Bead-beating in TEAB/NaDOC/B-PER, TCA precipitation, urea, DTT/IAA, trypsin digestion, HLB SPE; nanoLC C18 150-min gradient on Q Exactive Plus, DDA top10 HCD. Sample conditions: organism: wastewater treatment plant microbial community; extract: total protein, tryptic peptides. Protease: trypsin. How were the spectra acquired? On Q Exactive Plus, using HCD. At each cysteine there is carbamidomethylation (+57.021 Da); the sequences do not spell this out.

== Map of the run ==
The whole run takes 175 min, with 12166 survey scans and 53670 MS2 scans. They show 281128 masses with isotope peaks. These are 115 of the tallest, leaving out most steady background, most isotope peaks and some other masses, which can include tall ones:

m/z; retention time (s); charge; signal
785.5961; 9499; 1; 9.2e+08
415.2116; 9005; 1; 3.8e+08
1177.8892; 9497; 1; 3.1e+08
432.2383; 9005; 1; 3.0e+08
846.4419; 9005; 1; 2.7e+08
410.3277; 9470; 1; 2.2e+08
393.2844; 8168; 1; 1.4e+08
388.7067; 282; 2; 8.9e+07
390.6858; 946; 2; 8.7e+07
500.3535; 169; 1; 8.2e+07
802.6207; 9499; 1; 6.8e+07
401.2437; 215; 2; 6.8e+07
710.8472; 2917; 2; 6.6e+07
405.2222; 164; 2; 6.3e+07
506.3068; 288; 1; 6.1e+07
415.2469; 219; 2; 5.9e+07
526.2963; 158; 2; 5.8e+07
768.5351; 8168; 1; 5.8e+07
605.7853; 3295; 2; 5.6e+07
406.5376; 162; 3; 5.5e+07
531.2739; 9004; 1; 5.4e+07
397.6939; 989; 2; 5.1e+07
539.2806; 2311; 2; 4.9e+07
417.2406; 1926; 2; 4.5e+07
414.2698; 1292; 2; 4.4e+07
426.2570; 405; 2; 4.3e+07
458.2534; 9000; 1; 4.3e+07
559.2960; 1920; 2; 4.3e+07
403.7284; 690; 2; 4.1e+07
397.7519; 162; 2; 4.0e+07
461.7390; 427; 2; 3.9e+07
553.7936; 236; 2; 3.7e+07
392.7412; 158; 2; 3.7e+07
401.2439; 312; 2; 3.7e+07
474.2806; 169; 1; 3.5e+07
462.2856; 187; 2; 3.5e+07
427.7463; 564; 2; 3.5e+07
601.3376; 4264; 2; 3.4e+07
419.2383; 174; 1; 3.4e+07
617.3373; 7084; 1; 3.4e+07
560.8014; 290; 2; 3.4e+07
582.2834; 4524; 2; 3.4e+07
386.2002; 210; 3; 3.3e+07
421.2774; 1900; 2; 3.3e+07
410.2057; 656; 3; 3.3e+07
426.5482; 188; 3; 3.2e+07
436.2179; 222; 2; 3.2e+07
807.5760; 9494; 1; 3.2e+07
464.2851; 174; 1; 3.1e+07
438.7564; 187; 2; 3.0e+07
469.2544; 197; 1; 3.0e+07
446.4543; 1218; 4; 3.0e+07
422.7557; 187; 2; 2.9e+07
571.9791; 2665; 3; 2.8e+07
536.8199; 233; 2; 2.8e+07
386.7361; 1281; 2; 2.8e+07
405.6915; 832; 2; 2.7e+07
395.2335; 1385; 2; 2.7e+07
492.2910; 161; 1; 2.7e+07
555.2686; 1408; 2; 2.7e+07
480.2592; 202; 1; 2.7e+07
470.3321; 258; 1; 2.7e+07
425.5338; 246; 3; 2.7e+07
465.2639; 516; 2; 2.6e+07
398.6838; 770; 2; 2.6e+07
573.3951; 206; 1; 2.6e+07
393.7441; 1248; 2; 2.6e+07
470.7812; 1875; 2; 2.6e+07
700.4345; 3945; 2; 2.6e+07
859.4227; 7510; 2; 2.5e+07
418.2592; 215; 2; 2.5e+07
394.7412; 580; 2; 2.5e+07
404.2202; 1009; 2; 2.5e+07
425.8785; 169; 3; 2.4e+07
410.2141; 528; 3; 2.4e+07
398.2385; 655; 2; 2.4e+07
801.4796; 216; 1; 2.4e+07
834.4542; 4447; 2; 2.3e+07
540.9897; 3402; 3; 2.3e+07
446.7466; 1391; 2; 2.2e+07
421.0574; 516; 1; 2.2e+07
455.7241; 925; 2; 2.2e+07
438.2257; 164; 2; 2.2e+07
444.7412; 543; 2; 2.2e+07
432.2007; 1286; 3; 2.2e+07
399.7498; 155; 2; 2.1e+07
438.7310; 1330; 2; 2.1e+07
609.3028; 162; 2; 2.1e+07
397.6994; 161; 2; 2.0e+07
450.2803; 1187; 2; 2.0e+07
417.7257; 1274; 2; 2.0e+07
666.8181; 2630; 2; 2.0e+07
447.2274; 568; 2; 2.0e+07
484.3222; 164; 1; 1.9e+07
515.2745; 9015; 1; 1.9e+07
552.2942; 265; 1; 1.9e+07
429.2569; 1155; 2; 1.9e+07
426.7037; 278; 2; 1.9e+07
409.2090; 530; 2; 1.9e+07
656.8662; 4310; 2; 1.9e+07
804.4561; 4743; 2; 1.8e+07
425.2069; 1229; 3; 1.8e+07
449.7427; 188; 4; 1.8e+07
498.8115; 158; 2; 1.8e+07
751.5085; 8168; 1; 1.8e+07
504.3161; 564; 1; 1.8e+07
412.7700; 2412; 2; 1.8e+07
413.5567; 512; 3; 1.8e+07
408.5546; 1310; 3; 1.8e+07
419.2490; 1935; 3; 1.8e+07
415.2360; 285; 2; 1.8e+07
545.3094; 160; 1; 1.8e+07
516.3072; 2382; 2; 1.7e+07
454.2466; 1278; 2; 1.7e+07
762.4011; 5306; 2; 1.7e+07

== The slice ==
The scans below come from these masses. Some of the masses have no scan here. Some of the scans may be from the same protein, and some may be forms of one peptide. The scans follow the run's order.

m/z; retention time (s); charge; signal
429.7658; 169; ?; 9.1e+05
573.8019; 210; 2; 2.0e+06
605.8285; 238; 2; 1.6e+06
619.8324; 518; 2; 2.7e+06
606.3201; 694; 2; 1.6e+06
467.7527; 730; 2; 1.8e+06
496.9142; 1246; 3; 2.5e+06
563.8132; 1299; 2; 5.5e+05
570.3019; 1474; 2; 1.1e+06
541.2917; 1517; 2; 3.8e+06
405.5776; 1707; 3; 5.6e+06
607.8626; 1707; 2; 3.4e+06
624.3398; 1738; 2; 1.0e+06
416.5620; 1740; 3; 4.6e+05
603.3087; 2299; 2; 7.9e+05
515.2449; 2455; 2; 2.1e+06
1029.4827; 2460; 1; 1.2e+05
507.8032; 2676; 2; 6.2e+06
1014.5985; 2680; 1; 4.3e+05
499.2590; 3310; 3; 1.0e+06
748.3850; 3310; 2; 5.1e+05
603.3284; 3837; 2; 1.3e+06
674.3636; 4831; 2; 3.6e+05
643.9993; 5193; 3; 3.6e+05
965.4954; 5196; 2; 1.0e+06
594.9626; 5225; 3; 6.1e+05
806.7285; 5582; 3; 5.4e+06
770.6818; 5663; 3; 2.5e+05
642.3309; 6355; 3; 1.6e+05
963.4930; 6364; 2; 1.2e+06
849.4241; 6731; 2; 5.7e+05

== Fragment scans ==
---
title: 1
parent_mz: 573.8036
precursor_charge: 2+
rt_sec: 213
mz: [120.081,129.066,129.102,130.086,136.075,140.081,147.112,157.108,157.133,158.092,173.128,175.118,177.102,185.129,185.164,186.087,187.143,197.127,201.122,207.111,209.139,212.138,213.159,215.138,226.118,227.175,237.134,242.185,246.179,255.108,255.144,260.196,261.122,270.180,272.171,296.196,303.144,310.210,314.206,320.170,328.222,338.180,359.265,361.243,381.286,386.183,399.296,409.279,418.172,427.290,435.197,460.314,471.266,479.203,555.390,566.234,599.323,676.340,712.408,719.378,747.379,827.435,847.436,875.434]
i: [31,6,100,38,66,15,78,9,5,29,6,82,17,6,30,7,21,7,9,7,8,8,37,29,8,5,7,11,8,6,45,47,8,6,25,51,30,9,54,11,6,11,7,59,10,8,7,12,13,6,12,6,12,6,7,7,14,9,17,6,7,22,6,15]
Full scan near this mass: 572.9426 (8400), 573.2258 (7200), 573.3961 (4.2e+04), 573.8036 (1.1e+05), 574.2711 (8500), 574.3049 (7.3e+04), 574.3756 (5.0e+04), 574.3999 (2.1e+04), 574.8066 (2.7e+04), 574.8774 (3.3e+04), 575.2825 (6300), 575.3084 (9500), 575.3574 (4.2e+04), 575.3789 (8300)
Marked peaks: 136.075 (imm Y), 157.108 (y1-H2O), 158.092 (y1-NH3), 175.118 (y1), 255.144 (y2-NH3), 272.171 (y2), 303.144 (b2-NH3), 320.170 (b2), 418.172 (b3-NH3), 435.197 (b3), 471.266 (y4), 599.323 (y5), 676.340 (b5), 712.408 (y6), 719.378 (a6), 747.379 (b6), 827.435 (y7), 847.436 (a7), 875.434 (b7)
Candidates, best first:
* YRDIQAQPR	0.99

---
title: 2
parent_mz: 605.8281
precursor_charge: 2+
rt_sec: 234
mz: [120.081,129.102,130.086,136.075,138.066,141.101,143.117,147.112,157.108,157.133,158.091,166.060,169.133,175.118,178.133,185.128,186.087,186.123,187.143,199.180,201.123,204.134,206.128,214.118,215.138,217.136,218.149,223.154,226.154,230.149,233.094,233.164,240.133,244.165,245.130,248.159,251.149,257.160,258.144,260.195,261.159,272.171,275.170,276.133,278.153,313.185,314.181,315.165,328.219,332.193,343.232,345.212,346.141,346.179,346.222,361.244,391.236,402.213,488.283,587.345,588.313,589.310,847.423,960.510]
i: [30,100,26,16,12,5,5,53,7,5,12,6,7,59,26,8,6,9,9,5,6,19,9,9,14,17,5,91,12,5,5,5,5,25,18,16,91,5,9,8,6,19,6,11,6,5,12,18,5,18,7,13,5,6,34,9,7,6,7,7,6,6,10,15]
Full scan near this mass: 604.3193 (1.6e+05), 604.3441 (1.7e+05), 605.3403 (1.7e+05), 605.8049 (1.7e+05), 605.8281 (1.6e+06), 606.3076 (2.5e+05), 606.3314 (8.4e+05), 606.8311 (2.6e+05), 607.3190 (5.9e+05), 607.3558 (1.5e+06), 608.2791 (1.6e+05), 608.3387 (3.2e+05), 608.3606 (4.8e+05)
Marked peaks: 129.102 (y1-H2O), 130.086 (y1-NH3), 147.112 (y1), 186.123 (y2-H2O), 204.134 (y2), 223.154 (a2), 251.149 (b2), 314.181 (y3-H2O), 315.165 (y3-NH3), 332.193 (y3), 346.222 (b3-H2O), 488.283 (y5), 847.423 (y9), 960.510 (y10)
Candidates, best first:
* HLLGTSNGVQGK	0.99

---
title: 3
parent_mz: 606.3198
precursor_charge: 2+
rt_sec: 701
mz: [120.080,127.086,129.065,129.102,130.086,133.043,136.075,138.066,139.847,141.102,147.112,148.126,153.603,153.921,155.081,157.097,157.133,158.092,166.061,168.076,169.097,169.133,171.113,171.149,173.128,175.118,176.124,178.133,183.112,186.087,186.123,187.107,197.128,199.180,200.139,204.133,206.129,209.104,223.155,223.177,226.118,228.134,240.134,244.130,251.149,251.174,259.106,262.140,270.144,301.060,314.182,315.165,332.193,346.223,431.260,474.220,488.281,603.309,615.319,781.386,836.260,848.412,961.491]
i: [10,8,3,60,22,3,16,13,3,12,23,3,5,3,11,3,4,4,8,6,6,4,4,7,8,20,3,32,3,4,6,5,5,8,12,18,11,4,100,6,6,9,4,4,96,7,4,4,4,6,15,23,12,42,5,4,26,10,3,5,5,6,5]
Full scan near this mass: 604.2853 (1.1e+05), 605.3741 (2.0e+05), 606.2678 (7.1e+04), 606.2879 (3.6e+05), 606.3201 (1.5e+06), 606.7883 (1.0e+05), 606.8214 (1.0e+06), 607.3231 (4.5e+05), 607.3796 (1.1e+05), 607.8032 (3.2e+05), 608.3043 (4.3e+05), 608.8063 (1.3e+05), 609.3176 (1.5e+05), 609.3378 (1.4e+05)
Compared with scan 2, the neutral mass is about 0.98 Da heavier. Recurring here: scan 2's b2, y1, y2, y3 and y5. Moved by the same mass: that scan's y9 to 848.412, y10 to 961.491.
Marked peaks: 129.102 (y1-H2O), 130.086 (y1-NH3), 147.112 (y1), 157.097 (int GV), 158.092 (int QG-CO), 171.113 (int LG), 186.087 (int QG), 186.123 (y2-H2O), 187.107 (y2-NH3), 200.139 (int VQ-CO), 204.133 (y2), 223.155 (a2), 228.134 (int VQ), 251.149 (b2), 314.182 (y3-H2O), 315.165 (y3-NH3), 332.193 (y3), 346.223 (b3-H2O), 431.260 (y4), 488.281 (y5), 603.309 (y6), 781.386 (b8), 848.412 (y9), 961.491 (y10)
Candidates, best first:
* HLLGTSN(deam)GVQGK	0.98

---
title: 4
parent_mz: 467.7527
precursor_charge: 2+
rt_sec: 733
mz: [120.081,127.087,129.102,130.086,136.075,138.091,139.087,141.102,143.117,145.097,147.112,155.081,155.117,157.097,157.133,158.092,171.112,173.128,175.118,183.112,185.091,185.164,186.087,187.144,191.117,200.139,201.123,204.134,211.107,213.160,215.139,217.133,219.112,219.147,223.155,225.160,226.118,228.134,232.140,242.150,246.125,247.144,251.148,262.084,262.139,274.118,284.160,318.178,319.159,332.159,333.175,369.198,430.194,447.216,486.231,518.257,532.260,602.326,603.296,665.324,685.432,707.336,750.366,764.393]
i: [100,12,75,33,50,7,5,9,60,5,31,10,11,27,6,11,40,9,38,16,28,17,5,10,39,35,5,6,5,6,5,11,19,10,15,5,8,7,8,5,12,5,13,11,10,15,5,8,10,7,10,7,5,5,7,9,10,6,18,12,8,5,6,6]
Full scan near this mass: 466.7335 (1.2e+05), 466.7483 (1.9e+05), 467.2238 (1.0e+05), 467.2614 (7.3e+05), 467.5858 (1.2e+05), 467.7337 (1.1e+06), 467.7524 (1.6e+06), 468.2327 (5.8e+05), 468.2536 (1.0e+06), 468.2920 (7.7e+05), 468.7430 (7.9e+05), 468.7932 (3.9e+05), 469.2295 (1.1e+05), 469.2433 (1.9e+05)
Marked peaks: 120.081 (imm F), 129.102 (y1-H2O), 130.086 (y1-NH3), 143.117 (a2), 147.112 (y1), 171.112 (b2), 262.139 (y2), 318.178 (int AVF), 319.159 (y3), 430.194 (y4-NH3), 447.216 (y4), 518.257 (y5), 665.324 (y6), 764.393 (y7)
Candidates, best first:
* VAVFAQGDK	0.99

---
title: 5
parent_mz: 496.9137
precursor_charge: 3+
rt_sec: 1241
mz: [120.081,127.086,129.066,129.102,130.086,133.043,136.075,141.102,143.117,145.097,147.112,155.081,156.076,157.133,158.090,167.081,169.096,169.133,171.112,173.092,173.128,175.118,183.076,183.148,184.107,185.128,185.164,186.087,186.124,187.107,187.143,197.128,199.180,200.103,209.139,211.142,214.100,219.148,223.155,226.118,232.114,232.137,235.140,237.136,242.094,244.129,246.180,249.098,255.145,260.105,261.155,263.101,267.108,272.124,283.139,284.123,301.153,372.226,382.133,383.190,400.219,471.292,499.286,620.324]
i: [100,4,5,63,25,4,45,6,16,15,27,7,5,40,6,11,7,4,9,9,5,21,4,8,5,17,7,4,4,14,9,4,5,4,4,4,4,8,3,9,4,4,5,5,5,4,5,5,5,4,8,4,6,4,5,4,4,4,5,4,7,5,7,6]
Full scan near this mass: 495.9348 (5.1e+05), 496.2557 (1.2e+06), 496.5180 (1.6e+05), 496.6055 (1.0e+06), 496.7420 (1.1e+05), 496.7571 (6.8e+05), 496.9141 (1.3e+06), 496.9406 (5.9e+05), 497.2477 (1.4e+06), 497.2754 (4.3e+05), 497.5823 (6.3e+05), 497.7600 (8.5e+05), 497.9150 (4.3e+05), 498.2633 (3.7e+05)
Marked peaks: 120.081 (imm F), 129.102 (y1-H2O), 130.086 (y1-NH3), 147.112 (y1), 169.096 (b2-NH3), 186.124 (b2), 246.180 (y2), 272.124 (int GDV), 283.139 (b3-H2O), 284.123 (b3-NH3), 301.153 (b3), 372.226 (a4), 382.133 (int DEH), 383.190 (b4-NH3), 400.219 (b4), 471.292 (a5), 499.286 (b5)
Candidates, best first:
* KGDVVFDTDEHVK	0.99

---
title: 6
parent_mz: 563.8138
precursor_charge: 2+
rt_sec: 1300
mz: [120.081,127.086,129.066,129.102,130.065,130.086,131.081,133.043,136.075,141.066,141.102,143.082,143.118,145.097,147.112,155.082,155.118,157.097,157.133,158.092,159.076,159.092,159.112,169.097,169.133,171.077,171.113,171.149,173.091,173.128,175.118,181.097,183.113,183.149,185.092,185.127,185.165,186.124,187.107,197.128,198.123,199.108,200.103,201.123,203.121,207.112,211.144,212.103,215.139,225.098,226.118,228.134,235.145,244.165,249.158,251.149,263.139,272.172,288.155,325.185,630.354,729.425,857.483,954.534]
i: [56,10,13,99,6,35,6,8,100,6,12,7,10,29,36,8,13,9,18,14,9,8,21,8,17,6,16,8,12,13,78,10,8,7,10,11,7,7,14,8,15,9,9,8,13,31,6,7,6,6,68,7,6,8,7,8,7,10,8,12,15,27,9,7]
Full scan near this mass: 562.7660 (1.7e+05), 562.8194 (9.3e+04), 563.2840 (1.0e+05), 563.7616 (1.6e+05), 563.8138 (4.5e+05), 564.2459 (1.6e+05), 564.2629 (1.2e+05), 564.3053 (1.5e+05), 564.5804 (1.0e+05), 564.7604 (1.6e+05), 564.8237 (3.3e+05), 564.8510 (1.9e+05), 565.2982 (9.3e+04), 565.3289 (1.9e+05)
Marked peaks: 145.097 (a2), 155.082 (b2-H2O), 158.092 (y1-NH3), 173.091 (b2), 175.118 (y1), 630.354 (y5), 729.425 (y6), 857.483 (y7), 954.534 (y8)
Candidates, best first:
* TAPQVQVVER	0.85

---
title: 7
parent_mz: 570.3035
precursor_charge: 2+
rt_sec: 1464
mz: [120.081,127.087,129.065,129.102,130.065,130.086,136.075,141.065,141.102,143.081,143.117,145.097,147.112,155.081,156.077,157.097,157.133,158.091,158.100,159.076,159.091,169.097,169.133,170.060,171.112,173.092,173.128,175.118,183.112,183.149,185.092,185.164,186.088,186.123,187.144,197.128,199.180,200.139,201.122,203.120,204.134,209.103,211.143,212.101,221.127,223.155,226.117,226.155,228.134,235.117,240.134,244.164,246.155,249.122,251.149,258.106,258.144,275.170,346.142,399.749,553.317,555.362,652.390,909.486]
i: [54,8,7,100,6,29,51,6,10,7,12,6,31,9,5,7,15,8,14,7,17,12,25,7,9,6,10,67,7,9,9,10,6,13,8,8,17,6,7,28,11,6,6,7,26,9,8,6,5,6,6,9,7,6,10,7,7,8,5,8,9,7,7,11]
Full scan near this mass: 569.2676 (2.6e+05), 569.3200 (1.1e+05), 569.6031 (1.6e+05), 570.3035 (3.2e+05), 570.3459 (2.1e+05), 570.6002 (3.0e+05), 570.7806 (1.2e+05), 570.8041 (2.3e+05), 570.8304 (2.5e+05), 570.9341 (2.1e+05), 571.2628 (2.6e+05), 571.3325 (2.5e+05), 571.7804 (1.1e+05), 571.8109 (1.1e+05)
Marked peaks: 158.091 (y1-NH3), 175.118 (y1), 203.120 (a2), 346.142 (b3), 553.317 (y5), 652.390 (y6), 909.486 (y9)
Candidates, best first:
* MVDAAVAHGLR	0.75

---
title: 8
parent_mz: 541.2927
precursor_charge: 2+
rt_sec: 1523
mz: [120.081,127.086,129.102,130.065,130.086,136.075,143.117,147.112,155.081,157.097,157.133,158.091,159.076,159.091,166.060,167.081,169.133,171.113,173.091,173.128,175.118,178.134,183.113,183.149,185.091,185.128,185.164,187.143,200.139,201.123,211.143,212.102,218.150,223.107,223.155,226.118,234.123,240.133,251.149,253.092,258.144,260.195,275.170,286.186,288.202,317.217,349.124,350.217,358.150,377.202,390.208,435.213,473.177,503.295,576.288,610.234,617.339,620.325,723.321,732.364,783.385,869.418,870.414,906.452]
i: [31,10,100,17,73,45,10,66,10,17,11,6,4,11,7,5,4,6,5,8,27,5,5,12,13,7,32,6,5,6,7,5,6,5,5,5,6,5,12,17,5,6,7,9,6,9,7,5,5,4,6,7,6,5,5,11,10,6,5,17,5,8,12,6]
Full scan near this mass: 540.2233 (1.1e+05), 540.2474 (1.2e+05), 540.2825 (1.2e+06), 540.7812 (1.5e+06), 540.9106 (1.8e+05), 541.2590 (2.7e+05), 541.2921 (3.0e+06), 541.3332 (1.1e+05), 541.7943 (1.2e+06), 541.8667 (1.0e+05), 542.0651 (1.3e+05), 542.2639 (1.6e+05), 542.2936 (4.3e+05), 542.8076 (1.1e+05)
Marked peaks: 129.102 (y1-H2O), 130.086 (y1-NH3), 147.112 (y1), 159.091 (imm W), 185.164 (a2), 260.195 (y2), 317.217 (y3), 350.217 (b3), 358.150 (int NWG), 435.213 (y7(2+)), 473.177 (int DNWG), 503.295 (y4), 617.339 (y5), 732.364 (y6), 869.418 (y7)
Candidates, best first:
* VLHDNWGIK	0.99

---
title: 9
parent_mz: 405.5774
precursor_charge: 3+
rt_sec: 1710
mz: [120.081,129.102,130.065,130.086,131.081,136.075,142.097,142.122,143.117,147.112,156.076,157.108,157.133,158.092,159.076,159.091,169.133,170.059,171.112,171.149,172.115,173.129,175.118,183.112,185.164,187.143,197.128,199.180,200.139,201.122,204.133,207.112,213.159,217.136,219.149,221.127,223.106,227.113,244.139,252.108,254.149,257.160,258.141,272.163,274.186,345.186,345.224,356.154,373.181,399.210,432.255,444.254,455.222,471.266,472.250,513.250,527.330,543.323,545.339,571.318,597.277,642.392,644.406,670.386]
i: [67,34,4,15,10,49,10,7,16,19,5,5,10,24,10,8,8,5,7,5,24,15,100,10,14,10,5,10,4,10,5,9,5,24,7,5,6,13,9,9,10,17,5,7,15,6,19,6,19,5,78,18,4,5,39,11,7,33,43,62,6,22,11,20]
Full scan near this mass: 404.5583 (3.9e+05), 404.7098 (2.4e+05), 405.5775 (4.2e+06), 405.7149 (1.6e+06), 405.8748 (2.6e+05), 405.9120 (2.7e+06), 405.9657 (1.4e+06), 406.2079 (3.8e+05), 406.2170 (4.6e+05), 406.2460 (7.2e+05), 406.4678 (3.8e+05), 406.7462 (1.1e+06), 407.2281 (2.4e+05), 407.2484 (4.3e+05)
Marked peaks: 131.081 (int SA-CO), 143.117 (int AV-CO), 157.108 (y1-H2O), 158.092 (y1-NH3), 159.076 (int SA), 171.112 (int AV), 173.129 (int LS-CO), 175.118 (y1), 183.112 (int LS-H2O), 185.164 (int VL-CO), 201.122 (int LS), 213.159 (int VL), 227.113 (b2-NH3), 244.139 (b2), 257.160 (y2-NH3), 274.186 (y2), 345.186 (a3), 345.224 (y3), 356.154 (b3-NH3), 373.181 (b3), 432.255 (y4), 444.254 (a4), 455.222 (b4-NH3), 472.250 (b4), 527.330 (y5-H2O), 543.323 (a5), 545.339 (y5), 571.318 (b5), 642.392 (a6), 644.406 (y6), 670.386 (b6)
Candidates, best first:
* SREVVVLSAVR	0.99

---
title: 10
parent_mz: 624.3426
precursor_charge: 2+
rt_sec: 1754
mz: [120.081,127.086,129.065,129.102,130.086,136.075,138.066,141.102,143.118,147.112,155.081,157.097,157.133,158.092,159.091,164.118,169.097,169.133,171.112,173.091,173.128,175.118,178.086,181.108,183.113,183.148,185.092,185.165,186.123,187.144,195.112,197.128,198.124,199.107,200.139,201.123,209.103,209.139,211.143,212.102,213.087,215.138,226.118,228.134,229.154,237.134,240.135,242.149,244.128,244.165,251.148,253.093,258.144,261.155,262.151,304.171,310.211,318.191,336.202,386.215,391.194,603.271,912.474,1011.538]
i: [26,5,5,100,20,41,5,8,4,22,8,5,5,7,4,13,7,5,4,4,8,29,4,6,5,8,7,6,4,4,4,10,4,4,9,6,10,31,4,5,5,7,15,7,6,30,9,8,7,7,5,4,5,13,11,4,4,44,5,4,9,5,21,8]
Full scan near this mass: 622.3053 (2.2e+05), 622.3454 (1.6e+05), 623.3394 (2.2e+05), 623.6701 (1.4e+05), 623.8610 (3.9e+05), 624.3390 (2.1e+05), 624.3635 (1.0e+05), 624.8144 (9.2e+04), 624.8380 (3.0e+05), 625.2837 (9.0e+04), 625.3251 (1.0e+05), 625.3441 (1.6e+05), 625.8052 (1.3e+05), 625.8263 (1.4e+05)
Marked peaks: 158.092 (y1-NH3), 175.118 (y1), 209.139 (a2), 237.134 (b2), 262.151 (y2), 310.211 (int VPI), 318.191 (b3-H2O), 336.202 (b3), 391.194 (y3), 603.271 (y5), 912.474 (y8), 1011.538 (y9)
Candidates, best first:
* HVVPIVPDESR	0.90

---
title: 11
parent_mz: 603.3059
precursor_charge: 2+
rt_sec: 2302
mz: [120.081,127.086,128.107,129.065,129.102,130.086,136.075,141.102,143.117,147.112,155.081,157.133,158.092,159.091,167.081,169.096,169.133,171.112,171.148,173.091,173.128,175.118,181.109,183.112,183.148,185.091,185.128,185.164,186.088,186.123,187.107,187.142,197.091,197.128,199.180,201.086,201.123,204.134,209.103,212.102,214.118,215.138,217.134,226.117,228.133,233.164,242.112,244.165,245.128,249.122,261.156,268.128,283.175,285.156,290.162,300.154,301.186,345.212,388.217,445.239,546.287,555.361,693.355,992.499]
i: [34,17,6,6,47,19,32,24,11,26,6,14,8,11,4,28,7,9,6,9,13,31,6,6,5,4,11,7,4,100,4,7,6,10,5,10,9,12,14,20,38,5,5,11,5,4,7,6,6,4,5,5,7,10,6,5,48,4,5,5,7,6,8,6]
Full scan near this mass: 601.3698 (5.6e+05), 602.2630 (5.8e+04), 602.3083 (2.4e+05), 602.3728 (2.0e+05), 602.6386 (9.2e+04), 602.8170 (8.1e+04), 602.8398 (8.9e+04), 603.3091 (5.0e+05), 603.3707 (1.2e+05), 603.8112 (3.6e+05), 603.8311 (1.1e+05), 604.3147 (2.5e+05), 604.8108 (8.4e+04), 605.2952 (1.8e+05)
Marked peaks: 120.081 (imm F), 127.086 (int PG-CO), 129.102 (y1-H2O), 130.086 (y1-NH3), 143.117 (int VA-CO), 147.112 (y1), 155.081 (int PG), 167.081 (int SP-H2O), 171.112 (int VA), 173.091 (int AE-CO), 185.091 (int SP), 186.123 (a2), 187.107 (y2-NH3), 197.091 (b2-NH3), 201.086 (int AE), 204.134 (y2), 214.118 (b2), 242.112 (int GSP), 249.122 (int FT), 268.128 (b3-NH3), 283.175 (y3-H2O), 285.156 (b3), 300.154 (int VAE), 301.186 (y3), 388.217 (y4), 445.239 (y5), 546.287 (y6), 693.355 (y7), 992.499 (y10)
Candidates, best first:
* NVAEVFTGSPGK	0.90

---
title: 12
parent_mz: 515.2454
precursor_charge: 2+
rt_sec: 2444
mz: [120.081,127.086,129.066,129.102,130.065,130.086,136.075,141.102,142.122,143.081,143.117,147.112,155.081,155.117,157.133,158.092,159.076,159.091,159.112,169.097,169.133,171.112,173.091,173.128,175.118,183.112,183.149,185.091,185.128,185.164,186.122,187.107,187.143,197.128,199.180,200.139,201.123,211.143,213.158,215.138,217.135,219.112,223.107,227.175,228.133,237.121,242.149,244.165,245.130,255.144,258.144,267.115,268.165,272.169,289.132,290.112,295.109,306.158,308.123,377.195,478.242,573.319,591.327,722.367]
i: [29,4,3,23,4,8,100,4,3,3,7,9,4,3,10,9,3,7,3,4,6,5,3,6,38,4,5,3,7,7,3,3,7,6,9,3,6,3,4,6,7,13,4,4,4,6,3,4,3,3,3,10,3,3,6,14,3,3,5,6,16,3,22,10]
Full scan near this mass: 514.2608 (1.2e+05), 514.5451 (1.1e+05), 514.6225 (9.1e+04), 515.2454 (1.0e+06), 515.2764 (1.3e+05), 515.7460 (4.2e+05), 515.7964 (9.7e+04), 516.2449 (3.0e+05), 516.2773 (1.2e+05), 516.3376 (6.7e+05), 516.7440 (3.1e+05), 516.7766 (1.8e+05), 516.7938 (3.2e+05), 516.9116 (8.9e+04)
Marked peaks: 136.075 (imm Y), 155.081 (int TA-H2O), 158.092 (y1-NH3), 173.091 (int TA), 175.118 (y1), 187.143 (int LT-CO), 197.128 (int LT-H2O), 215.138 (int LT), 217.135 (int ML-CO), 245.130 (int ML), 267.115 (int YM-CO), 289.132 (y2-NH3), 290.112 (b3-H2O), 295.109 (int YM), 306.158 (y2), 308.123 (b3), 377.195 (y3), 478.242 (y4), 573.319 (y5-H2O), 591.327 (y5), 722.367 (y6)
Candidates, best first:
* GSYMLTAMR	0.95

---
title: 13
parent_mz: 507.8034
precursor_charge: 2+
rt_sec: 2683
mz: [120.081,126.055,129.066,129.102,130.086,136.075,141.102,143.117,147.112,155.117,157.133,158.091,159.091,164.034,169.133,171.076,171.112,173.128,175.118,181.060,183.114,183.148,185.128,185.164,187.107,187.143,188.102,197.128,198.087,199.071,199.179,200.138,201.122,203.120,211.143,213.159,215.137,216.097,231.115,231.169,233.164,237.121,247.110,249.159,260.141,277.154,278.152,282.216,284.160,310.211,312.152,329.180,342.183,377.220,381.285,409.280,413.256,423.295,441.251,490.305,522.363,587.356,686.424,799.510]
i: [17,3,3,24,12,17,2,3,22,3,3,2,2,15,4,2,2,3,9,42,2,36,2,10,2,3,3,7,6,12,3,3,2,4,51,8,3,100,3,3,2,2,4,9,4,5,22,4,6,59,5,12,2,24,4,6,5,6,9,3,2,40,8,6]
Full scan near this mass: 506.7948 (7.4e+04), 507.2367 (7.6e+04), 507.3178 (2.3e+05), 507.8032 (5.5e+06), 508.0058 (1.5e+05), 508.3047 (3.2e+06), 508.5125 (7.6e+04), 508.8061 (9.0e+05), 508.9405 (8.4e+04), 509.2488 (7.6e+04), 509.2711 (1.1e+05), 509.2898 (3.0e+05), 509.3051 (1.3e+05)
Marked peaks: 129.102 (y1-H2O), 130.086 (y1-NH3), 147.112 (y1), 188.102 (a2), 198.087 (b2-H2O), 199.071 (b2-NH3), 216.097 (b2), 260.141 (y2-H2O), 278.152 (y2), 310.211 (int IVP), 312.152 (b3-NH3), 329.180 (b3), 377.220 (y3), 409.280 (int VPIV), 423.295 (int IVPI), 441.251 (int PIVM), 490.305 (y4), 587.356 (y5), 686.424 (y6), 799.510 (y7)
Candidates, best first:
* SQIVPIVMK	0.99

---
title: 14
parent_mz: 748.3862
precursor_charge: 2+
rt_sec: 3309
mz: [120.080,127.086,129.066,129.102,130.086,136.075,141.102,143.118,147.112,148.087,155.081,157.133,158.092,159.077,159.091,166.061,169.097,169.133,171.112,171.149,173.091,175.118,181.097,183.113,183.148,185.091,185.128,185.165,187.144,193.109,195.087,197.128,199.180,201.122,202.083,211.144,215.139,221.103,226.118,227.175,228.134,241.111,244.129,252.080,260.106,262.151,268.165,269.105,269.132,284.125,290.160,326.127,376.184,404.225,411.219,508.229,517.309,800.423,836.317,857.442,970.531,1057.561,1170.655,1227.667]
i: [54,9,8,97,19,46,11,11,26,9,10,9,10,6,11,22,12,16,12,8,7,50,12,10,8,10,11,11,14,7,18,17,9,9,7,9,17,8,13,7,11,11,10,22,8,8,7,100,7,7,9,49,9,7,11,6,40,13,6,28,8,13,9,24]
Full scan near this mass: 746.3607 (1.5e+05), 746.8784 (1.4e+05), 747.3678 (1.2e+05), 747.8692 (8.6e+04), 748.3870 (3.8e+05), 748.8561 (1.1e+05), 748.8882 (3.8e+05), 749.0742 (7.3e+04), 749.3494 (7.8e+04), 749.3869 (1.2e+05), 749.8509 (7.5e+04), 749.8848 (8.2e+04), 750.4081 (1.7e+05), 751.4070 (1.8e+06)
Marked peaks: 158.092 (y1-NH3), 175.118 (y1), 226.118 (int GPA), 241.111 (a2), 262.151 (y2), 268.165 (int LGP), 269.105 (b2), 284.125 (int PAD), 326.127 (b3), 404.225 (y4), 508.229 (b5-H2O), 517.309 (y5), 800.423 (y8), 857.442 (y9), 970.531 (y10), 1057.561 (y11), 1170.655 (y12), 1227.667 (y13)
Candidates, best first:
* MHGLSLGPADLAASR	0.99

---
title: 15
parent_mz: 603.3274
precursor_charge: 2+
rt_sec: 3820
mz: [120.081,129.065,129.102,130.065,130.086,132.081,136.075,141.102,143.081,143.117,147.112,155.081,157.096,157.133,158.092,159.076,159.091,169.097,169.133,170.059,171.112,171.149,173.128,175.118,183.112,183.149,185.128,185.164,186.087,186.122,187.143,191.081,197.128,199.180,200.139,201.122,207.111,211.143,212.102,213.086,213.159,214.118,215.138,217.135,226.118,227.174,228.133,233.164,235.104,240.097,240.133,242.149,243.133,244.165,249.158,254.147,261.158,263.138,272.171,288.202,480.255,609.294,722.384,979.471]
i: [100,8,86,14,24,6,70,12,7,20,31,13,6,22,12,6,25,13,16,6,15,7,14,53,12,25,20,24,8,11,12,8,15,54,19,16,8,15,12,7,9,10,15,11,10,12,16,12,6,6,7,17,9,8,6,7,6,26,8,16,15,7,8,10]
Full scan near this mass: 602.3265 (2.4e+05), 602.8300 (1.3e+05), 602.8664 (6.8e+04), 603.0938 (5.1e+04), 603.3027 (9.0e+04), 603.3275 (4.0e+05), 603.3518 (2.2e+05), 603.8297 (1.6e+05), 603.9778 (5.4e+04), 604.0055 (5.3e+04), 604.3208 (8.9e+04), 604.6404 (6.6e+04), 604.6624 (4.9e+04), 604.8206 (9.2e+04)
Marked peaks: 120.081 (imm F), 158.092 (y1-NH3), 175.118 (y1), 199.180 (a2), 227.174 (b2), 480.255 (y4), 609.294 (y5), 722.384 (y6), 979.471 (y8)
Candidates, best first:
* IIQELEGTFR	0.98

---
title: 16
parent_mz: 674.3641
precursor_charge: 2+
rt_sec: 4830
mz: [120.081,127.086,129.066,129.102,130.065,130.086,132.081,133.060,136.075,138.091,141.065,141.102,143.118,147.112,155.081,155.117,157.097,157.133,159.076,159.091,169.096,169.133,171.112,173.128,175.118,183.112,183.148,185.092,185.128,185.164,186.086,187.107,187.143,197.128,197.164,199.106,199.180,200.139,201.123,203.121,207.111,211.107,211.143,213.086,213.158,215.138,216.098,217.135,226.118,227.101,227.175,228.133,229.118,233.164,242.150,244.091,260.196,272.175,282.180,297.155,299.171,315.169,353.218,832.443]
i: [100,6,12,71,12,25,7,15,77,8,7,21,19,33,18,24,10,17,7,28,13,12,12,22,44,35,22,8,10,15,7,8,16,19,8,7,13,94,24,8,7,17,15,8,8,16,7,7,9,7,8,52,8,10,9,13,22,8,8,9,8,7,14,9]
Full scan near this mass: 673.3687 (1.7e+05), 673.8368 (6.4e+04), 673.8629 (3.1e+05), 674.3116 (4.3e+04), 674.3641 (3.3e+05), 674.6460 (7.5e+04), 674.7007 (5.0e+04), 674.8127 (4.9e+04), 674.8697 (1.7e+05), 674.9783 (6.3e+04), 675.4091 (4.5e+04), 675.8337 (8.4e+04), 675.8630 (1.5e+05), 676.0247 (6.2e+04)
Marked peaks: 129.102 (y1-H2O), 130.086 (y1-NH3), 147.112 (y1), 200.139 (a2), 211.107 (b2-NH3), 228.133 (b2), 260.196 (y2), 297.155 (b3-H2O), 315.169 (b3), 832.443 (y8)
Candidates, best first:
* NLSSIGDLTADLK as its M+1 isotope	0.65

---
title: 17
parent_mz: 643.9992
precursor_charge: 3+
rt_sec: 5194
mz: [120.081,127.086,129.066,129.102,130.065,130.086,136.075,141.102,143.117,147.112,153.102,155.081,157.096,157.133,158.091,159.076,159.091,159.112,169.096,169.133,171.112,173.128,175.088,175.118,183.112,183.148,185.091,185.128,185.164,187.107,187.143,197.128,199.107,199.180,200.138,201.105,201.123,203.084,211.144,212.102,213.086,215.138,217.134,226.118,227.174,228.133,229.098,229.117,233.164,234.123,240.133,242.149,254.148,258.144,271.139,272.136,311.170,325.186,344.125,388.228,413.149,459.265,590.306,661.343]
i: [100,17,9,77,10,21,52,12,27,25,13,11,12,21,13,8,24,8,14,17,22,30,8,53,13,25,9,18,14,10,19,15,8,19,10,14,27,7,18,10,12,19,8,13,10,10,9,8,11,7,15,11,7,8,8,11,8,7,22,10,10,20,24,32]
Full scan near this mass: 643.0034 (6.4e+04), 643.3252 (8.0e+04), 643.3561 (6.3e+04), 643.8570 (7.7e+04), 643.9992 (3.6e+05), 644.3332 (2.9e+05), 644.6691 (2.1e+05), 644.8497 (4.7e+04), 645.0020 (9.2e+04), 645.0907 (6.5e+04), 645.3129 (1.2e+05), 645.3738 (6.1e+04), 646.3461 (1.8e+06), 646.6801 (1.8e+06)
Marked peaks: 143.117 (a2), 153.102 (b2-H2O), 158.091 (y1-NH3), 171.112 (b2), 175.118 (y1), 240.133 (int SVA-H2O), 242.149 (b3), 258.144 (int SVA), 272.136 (y2-NH3), 388.228 (y3), 459.265 (y4), 590.306 (y5), 661.343 (y6)
Candidates, best first:
* VAAIQAGLPM(ox)DSVAMAVNR	0.90

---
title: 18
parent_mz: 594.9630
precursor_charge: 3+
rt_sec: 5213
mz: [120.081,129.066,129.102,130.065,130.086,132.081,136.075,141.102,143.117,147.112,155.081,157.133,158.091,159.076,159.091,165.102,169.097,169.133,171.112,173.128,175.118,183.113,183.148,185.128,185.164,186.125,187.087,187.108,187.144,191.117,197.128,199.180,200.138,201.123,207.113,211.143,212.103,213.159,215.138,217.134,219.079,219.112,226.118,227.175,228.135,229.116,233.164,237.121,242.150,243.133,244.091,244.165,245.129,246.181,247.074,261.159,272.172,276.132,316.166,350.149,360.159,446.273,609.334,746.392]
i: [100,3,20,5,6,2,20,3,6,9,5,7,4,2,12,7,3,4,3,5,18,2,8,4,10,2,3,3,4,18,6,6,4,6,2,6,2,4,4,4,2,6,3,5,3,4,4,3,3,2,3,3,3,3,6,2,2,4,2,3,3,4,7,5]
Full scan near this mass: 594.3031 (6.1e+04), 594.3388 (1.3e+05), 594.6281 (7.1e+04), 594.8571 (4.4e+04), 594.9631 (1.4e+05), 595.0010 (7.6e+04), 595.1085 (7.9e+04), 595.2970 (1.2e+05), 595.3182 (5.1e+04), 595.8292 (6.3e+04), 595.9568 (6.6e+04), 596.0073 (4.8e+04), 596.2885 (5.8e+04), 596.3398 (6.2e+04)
Marked peaks: 120.081 (imm F), 136.075 (imm Y), 143.117 (int VA-CO), 158.091 (y1-NH3), 159.091 (imm W), 171.112 (int VA), 173.128 (int TV-CO), 175.118 (y1), 183.113 (int TV-H2O), 191.117 (a2), 201.123 (int TV), 219.112 (b2), 229.116 (int DL), 244.091 (int QD), 276.132 (int FQ), 446.273 (y4), 609.334 (y5), 746.392 (y6)
Candidates, best first:
* AFFQQDLWHYTVAR as its M+1 isotope	0.70

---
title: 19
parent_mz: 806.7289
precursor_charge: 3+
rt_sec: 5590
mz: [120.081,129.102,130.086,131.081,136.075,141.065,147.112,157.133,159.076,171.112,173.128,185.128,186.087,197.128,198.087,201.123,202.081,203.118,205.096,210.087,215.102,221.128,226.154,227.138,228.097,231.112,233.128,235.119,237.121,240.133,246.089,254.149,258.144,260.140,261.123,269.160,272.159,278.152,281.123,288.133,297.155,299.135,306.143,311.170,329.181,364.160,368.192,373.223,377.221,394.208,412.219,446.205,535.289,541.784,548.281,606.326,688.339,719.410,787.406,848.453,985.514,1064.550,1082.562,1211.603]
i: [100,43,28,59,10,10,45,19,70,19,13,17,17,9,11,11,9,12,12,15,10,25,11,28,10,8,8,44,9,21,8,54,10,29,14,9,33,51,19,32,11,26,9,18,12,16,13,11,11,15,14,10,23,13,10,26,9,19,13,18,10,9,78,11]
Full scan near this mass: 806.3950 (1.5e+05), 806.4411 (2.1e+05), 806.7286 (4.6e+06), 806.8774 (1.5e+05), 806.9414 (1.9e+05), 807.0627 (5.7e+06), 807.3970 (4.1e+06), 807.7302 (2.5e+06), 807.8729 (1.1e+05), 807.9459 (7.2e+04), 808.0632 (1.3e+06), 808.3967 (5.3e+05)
Marked peaks: 120.081 (imm F), 129.102 (y1-H2O), 130.086 (y1-NH3), 131.081 (a2), 141.065 (b2-H2O), 147.112 (y1), 157.133 (int AI-CO), 159.076 (b2), 171.112 (int IG), 173.128 (int SL-CO), 185.128 (int AI), 186.087 (int AN), 201.123 (int SL), 202.081 (int GGS), 205.096 (int FG), 235.119 (int PH), 240.133 (int GSL-H2O), 246.089 (int NM), 254.149 (b3-H2O), 258.144 (int GSL), 260.140 (y2-H2O), 261.123 (y2-NH3), 272.159 (b3), 278.152 (y2), 288.133 (int GTF-H2O), 306.143 (int GTF), 311.170 (b4-H2O), 329.181 (b4), 364.160 (int EPH), 377.221 (y3), 412.219 (b5-H2O), 535.289 (y5), 541.784 (y10(2+)), 548.281 (int PHELA), 606.326 (y6), 719.410 (y7), 848.453 (y8), 985.514 (y9), 1064.550 (y10-H2O), 1082.562 (y10), 1211.603 (y11)
Candidates, best first:
* SAIGTFGGSLANMEPHELAGTVMK	0.99

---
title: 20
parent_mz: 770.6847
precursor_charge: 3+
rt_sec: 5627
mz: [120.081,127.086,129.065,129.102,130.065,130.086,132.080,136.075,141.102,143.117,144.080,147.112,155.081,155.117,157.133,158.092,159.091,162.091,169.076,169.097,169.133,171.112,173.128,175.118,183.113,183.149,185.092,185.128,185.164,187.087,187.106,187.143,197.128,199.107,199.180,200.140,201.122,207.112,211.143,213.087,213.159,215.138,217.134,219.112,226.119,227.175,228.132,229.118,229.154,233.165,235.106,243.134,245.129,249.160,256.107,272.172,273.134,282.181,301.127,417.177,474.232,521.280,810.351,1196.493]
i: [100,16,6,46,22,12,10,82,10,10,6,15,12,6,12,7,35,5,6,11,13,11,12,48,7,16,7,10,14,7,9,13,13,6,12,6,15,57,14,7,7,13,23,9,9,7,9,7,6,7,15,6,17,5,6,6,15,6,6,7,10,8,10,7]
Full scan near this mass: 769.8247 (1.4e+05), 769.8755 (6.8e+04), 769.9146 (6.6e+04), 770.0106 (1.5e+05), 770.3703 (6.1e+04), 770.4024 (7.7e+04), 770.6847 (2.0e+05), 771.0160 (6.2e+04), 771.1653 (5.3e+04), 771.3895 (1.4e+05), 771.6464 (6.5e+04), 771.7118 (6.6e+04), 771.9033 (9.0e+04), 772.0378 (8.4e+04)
Marked peaks: 120.081 (imm F), 136.075 (imm Y), 158.092 (y1-NH3), 175.118 (y1), 207.112 (a2), 235.106 (b2), 417.177 (int PFGD), 521.280 (y4), 810.351 (y6), 1196.493 (y10)
Candidates, best first:
* SFYGPFGDLKDEAACEAQFR as its M+2 isotope	0.50

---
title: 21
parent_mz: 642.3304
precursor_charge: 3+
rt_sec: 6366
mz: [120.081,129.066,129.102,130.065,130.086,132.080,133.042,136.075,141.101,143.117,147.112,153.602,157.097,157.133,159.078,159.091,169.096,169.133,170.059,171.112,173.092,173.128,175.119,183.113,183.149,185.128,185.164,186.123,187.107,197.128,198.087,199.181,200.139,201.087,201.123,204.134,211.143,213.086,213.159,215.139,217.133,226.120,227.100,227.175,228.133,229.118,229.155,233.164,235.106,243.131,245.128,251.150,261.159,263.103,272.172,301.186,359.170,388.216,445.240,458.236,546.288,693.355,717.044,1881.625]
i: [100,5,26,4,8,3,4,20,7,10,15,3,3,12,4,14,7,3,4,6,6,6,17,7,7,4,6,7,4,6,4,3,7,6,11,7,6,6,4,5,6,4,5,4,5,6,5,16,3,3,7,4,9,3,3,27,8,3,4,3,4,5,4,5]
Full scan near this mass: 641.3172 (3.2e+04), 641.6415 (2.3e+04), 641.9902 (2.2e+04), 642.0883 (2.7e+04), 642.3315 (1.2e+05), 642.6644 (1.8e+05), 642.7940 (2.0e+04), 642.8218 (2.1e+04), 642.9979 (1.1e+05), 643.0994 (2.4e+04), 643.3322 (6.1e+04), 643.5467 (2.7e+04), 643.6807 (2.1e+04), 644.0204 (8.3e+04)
Compared with scan 11, this peptide measures about 719.37 Da heavier. Recurring here: that scan's y1, y2, y3, y4, y5, y6 and y7.
Marked peaks: 120.081 (imm F), 129.102 (y1-H2O), 130.086 (y1-NH3), 147.112 (y1), 186.123 (y2-H2O), 187.107 (y2-NH3), 204.134 (y2), 233.164 (a2), 261.159 (b2), 301.186 (y3), 359.170 (int PFN), 388.216 (y4), 445.240 (y5), 458.236 (b4-H2O), 546.288 (y6), 693.355 (y7)
Candidates, best first:
* FLSQPFNVAEVFTGSPGK	0.90

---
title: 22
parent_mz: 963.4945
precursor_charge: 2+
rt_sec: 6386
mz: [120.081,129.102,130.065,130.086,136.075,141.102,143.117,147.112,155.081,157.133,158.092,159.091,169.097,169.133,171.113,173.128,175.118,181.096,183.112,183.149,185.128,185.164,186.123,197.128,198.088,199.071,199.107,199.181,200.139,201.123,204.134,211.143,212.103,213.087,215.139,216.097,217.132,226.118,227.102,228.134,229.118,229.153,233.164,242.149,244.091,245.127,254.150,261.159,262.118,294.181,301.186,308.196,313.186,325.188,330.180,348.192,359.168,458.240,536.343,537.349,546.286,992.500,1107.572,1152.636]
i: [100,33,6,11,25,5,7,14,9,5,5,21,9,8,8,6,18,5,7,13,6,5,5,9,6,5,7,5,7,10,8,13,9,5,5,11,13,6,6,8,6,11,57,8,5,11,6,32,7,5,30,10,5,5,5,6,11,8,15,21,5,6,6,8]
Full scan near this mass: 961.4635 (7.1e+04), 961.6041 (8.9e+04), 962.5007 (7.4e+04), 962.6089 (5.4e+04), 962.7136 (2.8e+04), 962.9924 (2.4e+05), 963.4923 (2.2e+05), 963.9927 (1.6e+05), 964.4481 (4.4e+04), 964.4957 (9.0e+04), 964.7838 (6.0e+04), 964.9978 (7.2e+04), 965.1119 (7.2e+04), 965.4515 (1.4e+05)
Marked peaks: 120.081 (imm F), 129.102 (y1-H2O), 130.086 (y1-NH3), 147.112 (y1), 186.123 (y2-H2O), 204.134 (y2), 233.164 (a2), 261.159 (b2), 301.186 (y3), 330.180 (b3-H2O), 348.192 (b3), 359.168 (int PFN), 458.240 (b4-H2O), 546.286 (y6), 992.500 (y10)
Candidates, best first:
* FLSQPFNVAEVFTGSPGK as its M+1 isotope	0.90

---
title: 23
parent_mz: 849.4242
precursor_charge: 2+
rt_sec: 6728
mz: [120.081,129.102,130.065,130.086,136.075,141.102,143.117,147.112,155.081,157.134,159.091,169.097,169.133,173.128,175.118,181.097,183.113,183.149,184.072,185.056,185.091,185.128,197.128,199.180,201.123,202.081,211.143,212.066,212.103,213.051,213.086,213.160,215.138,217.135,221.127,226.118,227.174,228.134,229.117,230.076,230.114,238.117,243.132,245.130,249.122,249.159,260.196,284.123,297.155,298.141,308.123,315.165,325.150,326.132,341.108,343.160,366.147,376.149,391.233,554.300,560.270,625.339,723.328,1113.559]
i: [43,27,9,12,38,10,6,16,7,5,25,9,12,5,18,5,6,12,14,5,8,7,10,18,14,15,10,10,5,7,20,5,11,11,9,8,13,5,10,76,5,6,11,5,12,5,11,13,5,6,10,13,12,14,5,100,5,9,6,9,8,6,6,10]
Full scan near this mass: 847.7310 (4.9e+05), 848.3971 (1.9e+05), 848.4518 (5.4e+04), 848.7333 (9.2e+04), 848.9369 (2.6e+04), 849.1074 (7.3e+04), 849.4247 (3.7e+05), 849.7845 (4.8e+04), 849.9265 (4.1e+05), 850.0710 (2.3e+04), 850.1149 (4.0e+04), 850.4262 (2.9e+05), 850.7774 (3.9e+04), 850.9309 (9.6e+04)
Marked peaks: 129.102 (y1-H2O), 130.086 (y1-NH3), 136.075 (imm Y), 147.112 (y1), 157.134 (int LA-CO), 185.091 (int PD-CO), 185.128 (int LA), 199.180 (int LL-CO), 201.123 (int DL-CO), 202.081 (a2), 212.066 (b2-H2O), 213.051 (b2-NH3), 213.086 (int PD), 215.138 (int LE-CO), 217.135 (int ML-CO), 227.174 (int LL), 229.117 (int DL), 230.076 (b2), 243.132 (int LE), 245.130 (int ML), 260.196 (y2), 315.165 (a3), 325.150 (b3-H2O), 326.132 (b3-NH3), 343.160 (b3), 366.147 (int AYM), 376.149 (int PDY), 391.233 (y3), 554.300 (y4), 560.270 (int PDYLA), 625.339 (y5), 723.328 (int PDYLAY), 1113.559 (y9)
Candidates, best first:
* NDLLEPDYLAYMLK	0.99

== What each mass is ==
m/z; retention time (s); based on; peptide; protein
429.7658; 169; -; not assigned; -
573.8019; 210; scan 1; YRDIQAQPR; a variant or close relative of nitrate reductase (quinone) (A0A5S4EMW6)
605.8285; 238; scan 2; HLLGTSNGVQGK; nitrate reductase (quinone) (A0A5S4EMW6)
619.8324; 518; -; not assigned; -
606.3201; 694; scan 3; HLLGTSN(deam)GVQGK; nitrate reductase (quinone) (A0A5S4EMW6)
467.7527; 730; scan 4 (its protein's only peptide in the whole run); VAVFAQGDK; rplA (rests on one peptide)
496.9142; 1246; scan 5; KGDVVFDTDEHVK; 3-ketoacyl-CoA thiolase (A0A5S4ES12)
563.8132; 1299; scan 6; TAPQVQVVER; nitrate reductase (quinone) (A0A5S4EMW6)
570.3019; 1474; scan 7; MVDAAVAHGLR (uncertain); Malyl-CoA lyase (A0A5S4ENQ5), if the peptide is right
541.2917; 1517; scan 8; VLHDNWGIK; a variant or close relative of gap
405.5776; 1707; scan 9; SREVVVLSAVR; 3-ketoacyl-CoA thiolase (A0A5S4ES12)
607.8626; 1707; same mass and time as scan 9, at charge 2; SREVVVLSAVR; 3-ketoacyl-CoA thiolase (A0A5S4ES12)
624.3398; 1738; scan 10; HVVPIVPDESR; aceE
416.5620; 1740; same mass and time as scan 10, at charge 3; HVVPIVPDESR; aceE
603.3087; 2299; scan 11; NVAEVFTGSPGK; atpD
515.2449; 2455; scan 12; GSYMLTAMR; 3-ketoacyl-CoA thiolase (A0A5S4ES12)
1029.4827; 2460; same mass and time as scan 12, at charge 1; GSYMLTAMR; 3-ketoacyl-CoA thiolase (A0A5S4ES12)
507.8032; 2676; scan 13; SQIVPIVMK; a variant or close relative of 3-ketoacyl-CoA thiolase (A0A5S4ES12)
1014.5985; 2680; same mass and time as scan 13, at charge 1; SQIVPIVMK; a variant or close relative of 3-ketoacyl-CoA thiolase (A0A5S4ES12)
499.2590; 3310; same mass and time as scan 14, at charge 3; MHGLSLGPADLAASR; Malyl-CoA lyase (A0A5S4ENQ5)
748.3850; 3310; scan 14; MHGLSLGPADLAASR; Malyl-CoA lyase (A0A5S4ENQ5)
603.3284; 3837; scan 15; IIQELEGTFR; aceE
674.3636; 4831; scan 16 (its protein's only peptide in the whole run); NLSSIGDLTADLK as its M+1 isotope (uncertain); Putative Glycine betaine/choline-binding protein of an ABC-type transport system (R4Z3M4), if the peptide is right (rests on one peptide)
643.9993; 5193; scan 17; VAAIQAGLPM(ox)DSVAMAVNR; a variant or close relative of 3-ketoacyl-CoA thiolase (A0A5S4ES12)
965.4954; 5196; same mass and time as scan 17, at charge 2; VAAIQAGLPM(ox)DSVAMAVNR; a variant or close relative of 3-ketoacyl-CoA thiolase (A0A5S4ES12)
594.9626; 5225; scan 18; AFFQQDLWHYTVAR as its M+1 isotope (uncertain); Malyl-CoA lyase (A0A5S4ENQ5), if the peptide is right
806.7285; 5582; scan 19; SAIGTFGGSLANMEPHELAGTVMK; 3-ketoacyl-CoA thiolase (A0A5S4ES12)
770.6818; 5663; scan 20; SFYGPFGDLKDEAACEAQFR as its M+2 isotope (uncertain); Malyl-CoA lyase (A0A5S4ENQ5), if the peptide is right
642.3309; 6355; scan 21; FLSQPFNVAEVFTGSPGK; atpD
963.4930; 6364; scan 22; FLSQPFNVAEVFTGSPGK as its M+1 isotope; atpD
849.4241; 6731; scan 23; NDLLEPDYLAYMLK; gap

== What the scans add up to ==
- Scans 1, 2, 3 and 6: 3 peptides of nitrate reductase (quinone) (ACCUM_4068, A0A5S4EMW6, Candidatus Accumulibacter) or of its close relatives.
- Scans 5, 9, 12, 13, 17 and 19: 6 peptides of 3-ketoacyl-CoA thiolase (ACCUM_2222, A0A5S4ES12, Candidatus Accumulibacter) or of its close relatives.
- Scans 8 and 23: 2 peptides of Glyceraldehyde-3-phosphate dehydrogenase (gap, A0ABX1TS48, Candidatus Accumulibacter) or of its close relatives.
- Scans 10 and 15: 2 peptides of Pyruvate dehydrogenase E1 component (aceE, A0A6A7RN62, Candidatus Accumulibacter). These scans cover residues 280-289 and 520-530 of its 897 residues.
- Scans 11, 21 and 22: 2 peptides of ATP synthase subunit beta (atpD, A0A285BZF5, Nitrosomonas ureae). These scans cover residues 398-415 of its 459 residues.